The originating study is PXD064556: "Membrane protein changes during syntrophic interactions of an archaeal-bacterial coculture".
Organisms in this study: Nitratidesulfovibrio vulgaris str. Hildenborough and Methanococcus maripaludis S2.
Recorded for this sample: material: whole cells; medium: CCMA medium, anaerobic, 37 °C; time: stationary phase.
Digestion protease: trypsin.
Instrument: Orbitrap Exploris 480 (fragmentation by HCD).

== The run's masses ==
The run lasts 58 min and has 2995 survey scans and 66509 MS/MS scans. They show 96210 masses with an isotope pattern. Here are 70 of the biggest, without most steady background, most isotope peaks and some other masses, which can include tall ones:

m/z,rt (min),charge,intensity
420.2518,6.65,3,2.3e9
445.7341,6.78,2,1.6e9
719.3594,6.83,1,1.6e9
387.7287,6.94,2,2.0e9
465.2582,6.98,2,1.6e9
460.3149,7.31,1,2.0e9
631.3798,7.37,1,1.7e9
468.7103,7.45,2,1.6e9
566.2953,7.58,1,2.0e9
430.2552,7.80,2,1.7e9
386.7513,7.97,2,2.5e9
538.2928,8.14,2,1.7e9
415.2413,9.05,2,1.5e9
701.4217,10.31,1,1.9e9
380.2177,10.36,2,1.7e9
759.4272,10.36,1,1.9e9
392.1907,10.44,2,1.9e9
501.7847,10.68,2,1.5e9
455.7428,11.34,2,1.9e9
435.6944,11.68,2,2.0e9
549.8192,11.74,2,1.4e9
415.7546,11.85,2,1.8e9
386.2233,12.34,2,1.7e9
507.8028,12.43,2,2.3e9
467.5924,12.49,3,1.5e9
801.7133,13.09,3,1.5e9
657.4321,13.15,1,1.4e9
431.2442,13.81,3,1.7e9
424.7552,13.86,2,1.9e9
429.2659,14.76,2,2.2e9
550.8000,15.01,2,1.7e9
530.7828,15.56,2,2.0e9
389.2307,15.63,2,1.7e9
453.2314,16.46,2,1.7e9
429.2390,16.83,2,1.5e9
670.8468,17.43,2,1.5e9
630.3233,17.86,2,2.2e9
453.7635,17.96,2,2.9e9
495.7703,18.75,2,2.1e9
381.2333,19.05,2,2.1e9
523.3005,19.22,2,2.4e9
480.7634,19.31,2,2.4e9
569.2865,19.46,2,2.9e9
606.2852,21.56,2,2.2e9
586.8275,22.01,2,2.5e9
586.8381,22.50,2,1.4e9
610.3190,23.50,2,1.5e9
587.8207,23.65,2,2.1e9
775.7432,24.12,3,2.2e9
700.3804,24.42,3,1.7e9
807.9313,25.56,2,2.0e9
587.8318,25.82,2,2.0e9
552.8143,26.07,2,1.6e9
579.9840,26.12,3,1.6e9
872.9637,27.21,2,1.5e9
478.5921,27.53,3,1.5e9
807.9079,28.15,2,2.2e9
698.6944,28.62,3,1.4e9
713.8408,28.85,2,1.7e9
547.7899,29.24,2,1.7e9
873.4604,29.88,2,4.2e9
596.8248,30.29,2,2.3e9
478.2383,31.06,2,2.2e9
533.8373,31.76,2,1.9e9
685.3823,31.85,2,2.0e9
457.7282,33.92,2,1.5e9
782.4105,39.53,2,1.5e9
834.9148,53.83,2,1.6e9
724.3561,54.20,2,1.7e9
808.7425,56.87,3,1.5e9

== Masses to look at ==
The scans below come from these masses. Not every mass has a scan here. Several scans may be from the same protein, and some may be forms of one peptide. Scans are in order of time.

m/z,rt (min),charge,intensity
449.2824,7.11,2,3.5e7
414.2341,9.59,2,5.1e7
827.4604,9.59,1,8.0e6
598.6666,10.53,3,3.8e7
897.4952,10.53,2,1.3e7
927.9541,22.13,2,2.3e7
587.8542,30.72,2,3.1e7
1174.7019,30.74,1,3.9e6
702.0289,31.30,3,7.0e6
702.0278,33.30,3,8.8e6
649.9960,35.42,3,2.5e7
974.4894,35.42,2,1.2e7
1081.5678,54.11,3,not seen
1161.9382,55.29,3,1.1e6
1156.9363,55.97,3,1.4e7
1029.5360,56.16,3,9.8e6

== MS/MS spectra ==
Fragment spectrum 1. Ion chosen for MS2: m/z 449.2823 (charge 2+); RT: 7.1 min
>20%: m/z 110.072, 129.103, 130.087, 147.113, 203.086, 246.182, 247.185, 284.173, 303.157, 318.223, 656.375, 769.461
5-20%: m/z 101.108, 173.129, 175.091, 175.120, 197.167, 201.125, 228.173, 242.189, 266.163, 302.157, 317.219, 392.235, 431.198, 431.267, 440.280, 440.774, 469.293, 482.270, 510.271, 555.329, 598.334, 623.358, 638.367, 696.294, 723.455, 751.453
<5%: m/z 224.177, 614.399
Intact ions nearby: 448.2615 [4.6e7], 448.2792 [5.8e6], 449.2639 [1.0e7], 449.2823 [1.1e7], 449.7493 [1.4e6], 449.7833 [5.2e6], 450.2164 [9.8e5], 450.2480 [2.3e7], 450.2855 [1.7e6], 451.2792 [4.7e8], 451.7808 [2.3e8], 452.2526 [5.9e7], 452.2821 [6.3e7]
Peptide: KLTGTIHK [0.99]
Source protein: Protein RecA (recA, P62214, Nitratidesulfovibrio vulgaris)
Identified fragments: 101.108 -> a1 | 110.072 -> imm H | 129.103 -> y1-18 | 130.087 -> y1-17 | 147.113 -> y1 | 224.177 -> b2-18 | 242.189 -> b2 | 266.163 -> y2-18 | 284.173 -> y2 | 440.280 -> p-18^2 | 440.774 -> p-17^2 | 555.329 -> y5 | 614.399 -> b6 | 638.367 -> y6-18 | 656.375 -> y6 | 723.455 -> a7 | 751.453 -> b7 | 769.461 -> y7

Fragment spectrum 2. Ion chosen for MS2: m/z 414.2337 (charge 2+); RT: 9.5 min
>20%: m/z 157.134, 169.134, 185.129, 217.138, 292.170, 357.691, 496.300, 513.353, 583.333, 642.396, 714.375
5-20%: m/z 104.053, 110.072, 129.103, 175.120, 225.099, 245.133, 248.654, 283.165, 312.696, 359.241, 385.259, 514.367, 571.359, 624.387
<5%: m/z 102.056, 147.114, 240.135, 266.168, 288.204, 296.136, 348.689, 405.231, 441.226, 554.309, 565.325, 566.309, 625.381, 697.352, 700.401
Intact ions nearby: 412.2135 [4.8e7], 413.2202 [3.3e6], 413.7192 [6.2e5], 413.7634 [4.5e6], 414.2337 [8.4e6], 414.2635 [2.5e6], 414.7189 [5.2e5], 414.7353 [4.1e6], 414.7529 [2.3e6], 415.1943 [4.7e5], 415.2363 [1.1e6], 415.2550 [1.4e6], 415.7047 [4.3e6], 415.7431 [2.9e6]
Peptide: LMSHALR [0.99]
Source protein: Protein RecA (recA, P62214, Nitratidesulfovibrio vulgaris)
Identified fragments: 104.053 -> imm M | 110.072 -> imm H | 157.134 -> internal AL-28 | 175.120 -> y1 | 185.129 -> internal AL | 217.138 -> a2 | 225.099 -> internal SH | 245.133 -> b2 | 248.654 -> y4^2 | 283.165 -> y5-18^2 | 288.204 -> y2 | 292.170 -> y5^2 | 296.136 -> internal SHA | 348.689 -> y6-18^2 | 357.691 -> y6^2 | 359.241 -> y3 | 405.231 -> p-18^2 | 496.300 -> y4 | 565.325 -> y5-18 | 566.309 -> y5-17 | 583.333 -> y5 | 697.352 -> y6-17 | 714.375 -> y6

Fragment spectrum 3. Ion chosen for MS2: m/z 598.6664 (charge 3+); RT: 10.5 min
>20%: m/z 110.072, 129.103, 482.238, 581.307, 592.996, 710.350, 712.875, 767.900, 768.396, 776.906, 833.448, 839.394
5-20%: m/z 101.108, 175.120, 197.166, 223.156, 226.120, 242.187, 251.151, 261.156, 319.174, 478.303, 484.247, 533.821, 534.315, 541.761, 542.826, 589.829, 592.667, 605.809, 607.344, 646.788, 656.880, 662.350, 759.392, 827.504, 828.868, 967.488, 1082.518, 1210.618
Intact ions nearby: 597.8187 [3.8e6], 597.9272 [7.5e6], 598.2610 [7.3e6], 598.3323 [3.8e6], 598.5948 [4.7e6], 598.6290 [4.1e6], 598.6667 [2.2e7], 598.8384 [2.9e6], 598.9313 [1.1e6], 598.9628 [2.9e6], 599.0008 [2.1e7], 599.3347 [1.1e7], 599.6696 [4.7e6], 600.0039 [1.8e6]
Peptide: KIQTLKDKEEVYGSR [0.99]
Source protein: Protein RecA (recA, P62214, Nitratidesulfovibrio vulgaris)
Identified fragments: 101.108 -> a1 | 175.120 -> y1 | 242.187 -> b2 | 319.174 -> y3 | 478.303 -> b8^2 | 482.238 -> y4 | 484.247 -> y8^2 | 533.821 -> b9-18^2 | 534.315 -> b9-17^2 | 541.761 -> y9^2 | 542.826 -> b9^2 | 581.307 -> y5 | 592.667 -> p-18^3 | 592.996 -> p-17^3 | 605.809 -> y10^2 | 607.344 -> b10^2 | 656.880 -> b11^2 | 662.350 -> y11^2 | 710.350 -> y6 | 712.875 -> y12^2 | 767.900 -> y13-18^2 | 768.396 -> y13-17^2 | 776.906 -> y13^2 | 827.504 -> b7 | 833.448 -> y14^2 | 839.394 -> y7 | 967.488 -> y8 | 1082.518 -> y9 | 1210.618 -> y10

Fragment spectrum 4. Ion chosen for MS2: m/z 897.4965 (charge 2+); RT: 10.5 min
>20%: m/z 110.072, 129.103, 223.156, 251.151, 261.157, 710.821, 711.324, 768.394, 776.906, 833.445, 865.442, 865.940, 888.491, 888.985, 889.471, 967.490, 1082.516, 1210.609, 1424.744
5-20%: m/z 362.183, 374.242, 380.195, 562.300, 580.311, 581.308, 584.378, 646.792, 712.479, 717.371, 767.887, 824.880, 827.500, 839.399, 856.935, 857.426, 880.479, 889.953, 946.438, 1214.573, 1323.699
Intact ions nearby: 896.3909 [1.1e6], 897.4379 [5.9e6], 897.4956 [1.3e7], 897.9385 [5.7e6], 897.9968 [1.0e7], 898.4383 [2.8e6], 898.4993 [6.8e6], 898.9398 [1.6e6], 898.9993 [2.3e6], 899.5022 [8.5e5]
The same neutral mass as scan 3, at another charge and at about the same time. Shared peaks include that scan's b7, y5, y7, y8, y9, y10, y13^2 and y14^2.
Peptide: KIQTLKDKEEVYGSR [0.99]
Source protein: Protein RecA (recA, P62214, Nitratidesulfovibrio vulgaris)
Identified fragments: 581.308 -> y5 | 584.378 -> b5 | 712.479 -> b6 | 768.394 -> y13-17^2 | 776.906 -> y13^2 | 827.500 -> b7 | 833.445 -> y14^2 | 839.399 -> y7 | 888.491 -> p-18^2 | 888.985 -> p-17^2 | 967.490 -> y8 | 1082.516 -> y9 | 1210.609 -> y10 | 1323.699 -> y11 | 1424.744 -> y12
Probably co-isolated: HLESLHNDM[+15.9949]QAQLNK (2+, m/z 897.44): 251.151 -> b2 | 261.157 -> y2 | 374.242 -> y3 | 380.195 -> b3 | 580.311 -> b5 | 717.371 -> b6 | 946.438 -> b8

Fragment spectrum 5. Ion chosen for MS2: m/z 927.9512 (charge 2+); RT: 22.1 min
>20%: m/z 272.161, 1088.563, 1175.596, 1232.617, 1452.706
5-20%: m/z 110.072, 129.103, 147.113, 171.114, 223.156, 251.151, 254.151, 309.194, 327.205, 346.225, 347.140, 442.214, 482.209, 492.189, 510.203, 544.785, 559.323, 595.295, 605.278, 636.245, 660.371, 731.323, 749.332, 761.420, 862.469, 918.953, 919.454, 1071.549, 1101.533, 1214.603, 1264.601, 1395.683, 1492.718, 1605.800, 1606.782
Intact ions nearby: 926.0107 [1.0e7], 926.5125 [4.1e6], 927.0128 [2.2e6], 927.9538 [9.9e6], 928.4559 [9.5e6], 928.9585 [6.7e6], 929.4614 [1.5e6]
Peptide: IGTMGYGSPETTTGGNALK [0.99]
Source protein: Protein RecA (recA, P62214, Nitratidesulfovibrio vulgaris)
Identified fragments: 129.103 -> y1-18 | 147.113 -> y1 | 171.114 -> b2 | 254.151 -> b3-18 | 272.161 -> b3 | 347.140 -> internal GTMG | 442.214 -> b5-18 | 544.785 -> y11^2 | 559.323 -> y6 | 605.278 -> b6-18 | 660.371 -> y7 | 749.332 -> b8-18 | 761.420 -> y8 | 862.469 -> y9 | 918.953 -> p-18^2 | 919.454 -> p-18^2 iso1 | 1088.563 -> y11 | 1175.596 -> y12 | 1214.603 -> y13-18 | 1232.617 -> y13 | 1395.683 -> y14 | 1452.706 -> y15
Probably co-isolated: HIIEVYSANAYKYER (2+, m/z 928.47): 251.151 -> b2 | 1101.533 -> y9 | 1264.601 -> y10 | 1492.718 -> y12 | 1605.800 -> y13

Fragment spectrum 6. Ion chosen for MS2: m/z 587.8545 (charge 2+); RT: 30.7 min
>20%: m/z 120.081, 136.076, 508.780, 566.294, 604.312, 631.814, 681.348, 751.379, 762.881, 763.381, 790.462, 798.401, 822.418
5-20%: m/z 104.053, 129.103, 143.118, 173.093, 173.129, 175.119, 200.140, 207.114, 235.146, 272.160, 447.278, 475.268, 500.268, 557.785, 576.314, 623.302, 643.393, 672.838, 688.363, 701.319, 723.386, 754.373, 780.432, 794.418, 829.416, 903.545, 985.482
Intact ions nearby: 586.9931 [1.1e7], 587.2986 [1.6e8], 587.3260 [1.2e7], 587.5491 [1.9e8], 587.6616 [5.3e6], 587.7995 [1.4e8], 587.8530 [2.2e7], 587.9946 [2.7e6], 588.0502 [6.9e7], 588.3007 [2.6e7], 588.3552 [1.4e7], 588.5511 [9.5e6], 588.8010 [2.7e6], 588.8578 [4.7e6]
Peptide: TAVIFINQIR [0.99]
Source protein: Protein RecA (recA, P62214, Nitratidesulfovibrio vulgaris)
Identified fragments: 120.081 -> imm F | 173.093 -> b2 | 175.119 -> y1 | 272.160 -> b3 | 643.393 -> y5 | 790.462 -> y6 | 903.545 -> y7

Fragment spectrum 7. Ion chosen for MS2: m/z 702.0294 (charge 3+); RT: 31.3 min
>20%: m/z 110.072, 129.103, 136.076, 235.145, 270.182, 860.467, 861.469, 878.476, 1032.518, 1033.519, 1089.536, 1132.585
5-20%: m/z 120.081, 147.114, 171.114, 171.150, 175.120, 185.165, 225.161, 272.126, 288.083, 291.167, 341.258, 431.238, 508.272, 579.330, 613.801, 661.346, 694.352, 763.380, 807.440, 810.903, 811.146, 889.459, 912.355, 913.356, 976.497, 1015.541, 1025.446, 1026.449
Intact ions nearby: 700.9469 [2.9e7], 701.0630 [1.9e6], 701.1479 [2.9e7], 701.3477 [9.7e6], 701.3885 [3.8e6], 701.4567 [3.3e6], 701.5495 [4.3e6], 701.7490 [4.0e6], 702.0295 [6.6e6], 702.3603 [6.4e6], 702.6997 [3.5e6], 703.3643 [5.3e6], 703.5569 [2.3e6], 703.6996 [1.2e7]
Peptide: RGGTAAFIDAEHALDVAYAR [0.90]
Source protein: Protein RecA (recA, P62214, Nitratidesulfovibrio vulgaris)
Identified fragments: 110.072 -> imm H | 120.081 -> imm F | 136.076 -> imm Y | 171.114 -> internal VA | 175.120 -> y1 | 508.272 -> y9^2 | 579.330 -> y5 | 613.801 -> b12^2 | 661.346 -> b7 | 694.352 -> y6 | 763.380 -> b15^2 | 807.440 -> y7 | 860.467 -> y8-18 | 878.476 -> y8 | 889.459 -> b9 | 1015.541 -> y9 | 1089.536 -> b11

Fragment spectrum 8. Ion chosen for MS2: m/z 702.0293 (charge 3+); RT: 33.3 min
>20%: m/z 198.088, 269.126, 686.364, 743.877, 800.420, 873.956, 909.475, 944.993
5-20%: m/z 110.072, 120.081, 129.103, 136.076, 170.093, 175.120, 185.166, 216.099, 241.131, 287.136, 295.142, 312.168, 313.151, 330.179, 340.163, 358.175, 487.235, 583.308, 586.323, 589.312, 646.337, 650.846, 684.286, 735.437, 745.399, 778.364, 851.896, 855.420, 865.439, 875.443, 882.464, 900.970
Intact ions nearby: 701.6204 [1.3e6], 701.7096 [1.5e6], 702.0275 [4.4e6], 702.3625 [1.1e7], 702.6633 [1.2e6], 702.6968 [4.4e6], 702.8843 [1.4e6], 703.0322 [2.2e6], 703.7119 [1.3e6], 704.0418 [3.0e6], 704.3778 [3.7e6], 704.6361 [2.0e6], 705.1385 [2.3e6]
Peptide: GGTAAFIDAEHALDVAYARR [0.99]
Source protein: Protein RecA (recA, P62214, Nitratidesulfovibrio vulgaris)
Identified fragments: 110.072 -> imm H | 120.081 -> imm F | 136.076 -> imm Y | 175.120 -> y1 | 198.088 -> b3-18 | 216.099 -> b3 | 269.126 -> b4-18 | 287.136 -> b4 | 330.179 -> a5 | 340.163 -> b5-18 | 358.175 -> b5 | 487.235 -> b6-18 | 586.323 -> y10^2 | 650.846 -> y11^2 | 686.364 -> y12^2 | 735.437 -> y6 | 743.877 -> y13^2 | 800.420 -> y14^2 | 865.439 -> y15-17^2 | 873.956 -> y15^2 | 909.475 -> y16^2 | 944.993 -> y17^2

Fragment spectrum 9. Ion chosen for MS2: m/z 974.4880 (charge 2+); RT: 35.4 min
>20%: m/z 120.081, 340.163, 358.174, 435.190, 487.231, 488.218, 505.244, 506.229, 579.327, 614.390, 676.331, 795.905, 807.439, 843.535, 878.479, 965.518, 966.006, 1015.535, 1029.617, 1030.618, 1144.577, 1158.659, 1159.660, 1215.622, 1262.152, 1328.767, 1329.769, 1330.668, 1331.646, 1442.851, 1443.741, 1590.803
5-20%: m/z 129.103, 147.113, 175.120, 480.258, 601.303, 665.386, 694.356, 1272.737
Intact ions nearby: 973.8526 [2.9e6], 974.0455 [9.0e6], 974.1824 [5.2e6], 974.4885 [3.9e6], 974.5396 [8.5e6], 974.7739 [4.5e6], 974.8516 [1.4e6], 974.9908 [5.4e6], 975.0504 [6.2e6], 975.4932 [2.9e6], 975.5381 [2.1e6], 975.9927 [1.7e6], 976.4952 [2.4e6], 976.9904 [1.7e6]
Against scan 8, this peptide measures about 156.10 Da lighter. The peaks in common include scan 8's b5 and y1. Moved by the same mass, divided by the ion's charge: scan 8's y6 to 579.327 (y5 here), y15^2 to 795.905 (y14^2 here).
Peptide: GGTAAFIDAEHALDVAYAR [0.99]
Source protein: Protein RecA (recA, P62214, Nitratidesulfovibrio vulgaris)
Identified fragments: 120.081 -> imm F | 175.120 -> y1 | 340.163 -> b5-18 | 358.174 -> b5 | 480.258 -> y4 | 487.231 -> b6-18 | 505.244 -> b6 | 579.327 -> y5 | 694.356 -> y6 | 795.905 -> y14^2 | 807.439 -> y7 | 878.479 -> y8 | 1015.535 -> y9 | 1144.577 -> y10 | 1215.622 -> y11 | 1443.741 -> y13 | 1590.803 -> y14
Probably co-isolated: ATFDALGIEWTKPVGTIK (2+, m/z 974.04): 147.113 -> y1 | 435.190 -> b4 | 506.229 -> b5 | 614.390 -> y6 | 676.331 -> b7 | 843.535 -> y8 | 1029.617 -> y9 | 1158.659 -> y10 | 1328.767 -> y12

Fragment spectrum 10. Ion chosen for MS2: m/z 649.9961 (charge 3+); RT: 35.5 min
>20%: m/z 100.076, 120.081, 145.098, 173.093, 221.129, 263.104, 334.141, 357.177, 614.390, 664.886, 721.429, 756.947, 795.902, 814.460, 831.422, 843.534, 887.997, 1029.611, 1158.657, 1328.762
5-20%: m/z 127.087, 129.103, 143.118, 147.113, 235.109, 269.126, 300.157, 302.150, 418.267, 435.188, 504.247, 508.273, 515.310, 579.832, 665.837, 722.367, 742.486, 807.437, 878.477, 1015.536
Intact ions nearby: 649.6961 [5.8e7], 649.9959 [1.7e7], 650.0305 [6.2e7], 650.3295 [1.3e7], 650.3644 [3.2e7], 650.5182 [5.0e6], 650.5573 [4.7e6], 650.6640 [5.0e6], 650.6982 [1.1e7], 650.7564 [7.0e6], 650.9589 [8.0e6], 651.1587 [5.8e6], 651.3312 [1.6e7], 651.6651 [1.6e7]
Same neutral mass as scan 9, in a different charge state and at about the same time. The peaks in common include scan 9's y7, y8, y9 and y14^2.
Peptide: GGTAAFIDAEHALDVAYAR [0.90]
Source protein: Protein RecA (recA, P62214, Nitratidesulfovibrio vulgaris)
Identified fragments: 120.081 -> imm F | 269.126 -> b4-18 | 300.157 -> internal IDA | 508.273 -> y9^2 | 722.367 -> y13^2 | 795.902 -> y14^2 | 807.437 -> y7 | 831.422 -> y15^2 | 878.477 -> y8 | 1015.536 -> y9
Probably co-isolated: ATFDALGIEWTKPVGTIK (3+, m/z 649.69): 147.113 -> y1 | 173.093 -> b2 | 418.267 -> y4 | 435.188 -> b4 | 614.390 -> y6 | 742.486 -> y7 | 843.534 -> y8 | 1029.611 -> y9 | 1158.657 -> y10 | 1328.762 -> y12

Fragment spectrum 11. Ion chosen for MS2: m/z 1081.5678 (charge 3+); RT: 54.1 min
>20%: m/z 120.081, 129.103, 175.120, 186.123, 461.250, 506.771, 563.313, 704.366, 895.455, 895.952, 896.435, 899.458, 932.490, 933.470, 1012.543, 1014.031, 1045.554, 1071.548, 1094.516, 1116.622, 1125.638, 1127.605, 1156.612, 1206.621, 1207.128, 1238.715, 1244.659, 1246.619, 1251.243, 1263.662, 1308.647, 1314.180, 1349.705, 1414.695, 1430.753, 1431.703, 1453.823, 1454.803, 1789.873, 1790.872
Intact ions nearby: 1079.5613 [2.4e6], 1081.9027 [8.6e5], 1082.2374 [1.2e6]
Peptide: RLGVNTEELLISQPDFGEQALDIADMLVR [0.90]
Source protein: Protein RecA (recA, P62214, Nitratidesulfovibrio vulgaris)
Identified fragments: 120.081 -> imm F | 175.120 -> y1 | 506.771 -> b9^2 | 563.313 -> b10^2 | 704.366 -> y6 | 895.455 -> y16^2 | 895.952 -> y16^2 iso1 | 899.458 -> b8 | 932.490 -> y8 | 1012.543 -> b9 | 1045.554 -> y9 | 1116.622 -> y10 | 1125.638 -> b10 | 1238.715 -> b11 | 1244.659 -> y11 | 1430.753 -> y13 | 1453.823 -> b13 | 1789.873 -> y16 | 1790.872 -> y16 iso1

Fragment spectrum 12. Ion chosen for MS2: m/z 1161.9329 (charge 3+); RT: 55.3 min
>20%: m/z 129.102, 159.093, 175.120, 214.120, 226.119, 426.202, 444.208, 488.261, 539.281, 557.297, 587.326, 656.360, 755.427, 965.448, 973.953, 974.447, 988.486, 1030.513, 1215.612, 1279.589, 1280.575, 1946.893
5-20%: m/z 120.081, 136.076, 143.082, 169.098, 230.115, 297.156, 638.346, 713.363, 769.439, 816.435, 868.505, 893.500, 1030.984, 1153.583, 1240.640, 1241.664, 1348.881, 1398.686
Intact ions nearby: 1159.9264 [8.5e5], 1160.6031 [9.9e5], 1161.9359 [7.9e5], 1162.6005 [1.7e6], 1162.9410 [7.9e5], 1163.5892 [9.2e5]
Peptide: SAAVDLVVIDSVAALIPQAELEGSM[+15.9949]GDTQVGGQAR [0.90]
Source protein: Protein RecA (recA, P62214, Nitratidesulfovibrio vulgaris)
Identified fragments: 143.082 -> internal AA | 175.120 -> y1 | 214.120 -> internal VGG | 226.119 -> internal PQ | 230.115 -> b3 | 297.156 -> internal PQA | 426.202 -> b5-18 | 444.208 -> b5 | 488.261 -> y5 | 539.281 -> b6-18 | 557.297 -> b6 | 587.326 -> y6 | 638.346 -> b7-18 | 656.360 -> b7 | 755.427 -> b8 | 816.435 -> y8 | 868.505 -> b9 | 965.448 -> y19-17^2 | 973.953 -> y19^2 | 974.447 -> y19^2 iso1 | 988.486 -> y10 | 1279.589 -> y13 | 1946.893 -> y19

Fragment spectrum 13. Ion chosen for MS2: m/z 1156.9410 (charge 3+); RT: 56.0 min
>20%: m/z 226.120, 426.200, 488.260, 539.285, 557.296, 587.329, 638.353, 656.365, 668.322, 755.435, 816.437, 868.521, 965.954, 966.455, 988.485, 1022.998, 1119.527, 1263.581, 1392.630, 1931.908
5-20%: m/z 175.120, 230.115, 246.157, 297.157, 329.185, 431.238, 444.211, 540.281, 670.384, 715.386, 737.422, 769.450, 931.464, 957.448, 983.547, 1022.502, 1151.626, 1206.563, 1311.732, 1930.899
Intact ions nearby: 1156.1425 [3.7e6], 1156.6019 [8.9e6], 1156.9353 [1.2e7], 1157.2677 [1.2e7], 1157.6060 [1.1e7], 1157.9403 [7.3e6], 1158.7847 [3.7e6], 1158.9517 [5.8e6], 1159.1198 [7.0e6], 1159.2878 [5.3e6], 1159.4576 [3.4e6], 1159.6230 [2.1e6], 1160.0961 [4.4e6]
Peptide: SAAVDLVVIDSVAALIPQAELEGSMGDTQVGGQAR at M+1 [0.99]
Source protein: Protein RecA (recA, P62214, Nitratidesulfovibrio vulgaris)
Identified fragments: 175.120 -> y1 | 226.120 -> internal PQ | 230.115 -> b3 | 246.157 -> y2 | 297.157 -> internal PQA | 329.185 -> b4 | 426.200 -> b5-18 | 431.238 -> y4 | 444.211 -> b5 | 488.260 -> y5 | 539.285 -> b6-18 | 557.296 -> b6 | 587.329 -> y6 | 638.353 -> b7-18 | 656.365 -> b7 | 715.386 -> y7 | 737.422 -> b8-18 | 755.435 -> b8 | 816.437 -> y8 | 868.521 -> b9 | 931.464 -> y9 | 957.448 -> y19-17^2 | 965.954 -> y19^2 | 966.455 -> y19^2 iso1 | 983.547 -> b10 | 988.485 -> y10 | 1022.502 -> y20^2 | 1022.998 -> y20^2 iso1 | 1119.527 -> y11 | 1151.626 -> b12-18 | 1206.563 -> y12 | 1263.581 -> y13 | 1311.732 -> b14 | 1392.630 -> y14 | 1930.899 -> y19 | 1931.908 -> y19 iso1

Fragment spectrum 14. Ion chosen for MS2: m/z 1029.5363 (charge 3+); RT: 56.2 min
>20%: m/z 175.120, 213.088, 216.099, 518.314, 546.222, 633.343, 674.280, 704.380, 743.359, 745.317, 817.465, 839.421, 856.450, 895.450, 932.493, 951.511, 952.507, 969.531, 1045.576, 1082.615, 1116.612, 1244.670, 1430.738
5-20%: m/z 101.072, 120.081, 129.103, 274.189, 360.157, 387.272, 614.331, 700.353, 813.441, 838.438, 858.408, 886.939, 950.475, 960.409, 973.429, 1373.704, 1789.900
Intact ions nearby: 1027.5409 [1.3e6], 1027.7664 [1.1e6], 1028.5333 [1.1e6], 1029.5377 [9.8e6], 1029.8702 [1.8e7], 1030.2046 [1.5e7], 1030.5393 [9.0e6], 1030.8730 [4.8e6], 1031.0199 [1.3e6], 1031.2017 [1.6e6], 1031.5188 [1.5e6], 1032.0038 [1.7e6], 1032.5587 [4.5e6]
Compared with scan 11, this peptide measures about 156.09 Da lighter. The peaks in common include that scan's y6, y8, y9, y10, y11, y13, y16 and y16^2. Shifted by that mass: scan 11's b8 to 743.359 (b7 here), b9 to 856.450 (b8 here), b10 to 969.531 (b9 here), b11 to 1082.615 (b10 here).
Peptide: LGVNTEELLISQPDFGEQALDIADMLVR [0.99]
Source protein: Protein RecA (recA, P62214, Nitratidesulfovibrio vulgaris)
Identified fragments: 101.072 -> imm Q | 120.081 -> imm F | 175.120 -> y1 | 213.088 -> internal PD | 216.099 -> internal NT | 274.189 -> y2 | 360.157 -> internal PDF | 387.272 -> y3 | 518.314 -> y4 | 546.222 -> internal PDFGE | 614.331 -> y11-17^2 | 633.343 -> y5 | 674.280 -> internal PDFGEQ | 704.380 -> y6 | 743.359 -> b7 | 817.465 -> y7 | 838.438 -> b8-18 | 839.421 -> b8-17 | 856.450 -> b8 | 886.939 -> y16-17^2 | 895.450 -> y16^2 | 932.493 -> y8 | 950.475 -> y17-18^2 | 951.511 -> b9-18 | 952.507 -> b9-17 | 969.531 -> b9 | 1045.576 -> y9 | 1082.615 -> b10 | 1116.612 -> y10 | 1244.670 -> y11 | 1430.738 -> y13 | 1789.900 -> y16

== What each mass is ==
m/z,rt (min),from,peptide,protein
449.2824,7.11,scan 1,KLTGTIHK,recA
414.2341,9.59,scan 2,LMSHALR,recA
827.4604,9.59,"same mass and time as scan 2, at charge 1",LMSHALR,recA
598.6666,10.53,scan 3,KIQTLKDKEEVYGSR,recA
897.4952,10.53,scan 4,KIQTLKDKEEVYGSR,recA
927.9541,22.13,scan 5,IGTMGYGSPETTTGGNALK,recA
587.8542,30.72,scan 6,TAVIFINQIR,recA
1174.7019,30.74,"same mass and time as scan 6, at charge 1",TAVIFINQIR,recA
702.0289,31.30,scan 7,RGGTAAFIDAEHALDVAYAR,recA
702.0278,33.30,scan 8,GGTAAFIDAEHALDVAYARR,recA
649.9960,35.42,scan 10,GGTAAFIDAEHALDVAYAR,recA
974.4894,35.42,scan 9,GGTAAFIDAEHALDVAYAR,recA
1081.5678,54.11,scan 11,RLGVNTEELLISQPDFGEQALDIADMLVR,recA
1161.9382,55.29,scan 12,SAAVDLVVIDSVAALIPQAELEGSM[+15.9949]GDTQVGGQAR,recA
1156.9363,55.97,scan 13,SAAVDLVVIDSVAALIPQAELEGSMGDTQVGGQAR at M+1,recA
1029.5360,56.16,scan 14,LGVNTEELLISQPDFGEQALDIADMLVR,recA

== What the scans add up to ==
- Scans 1, 2, 3, 4, 5, 6, 7, 8, 9, 10, 11, 12, 13 and 14: 11 peptides of Protein RecA (recA, P62214, Nitratidesulfovibrio vulgaris). These scans cover residues 93-191, 194-203, 206-224 and 235-249 of its 357 residues.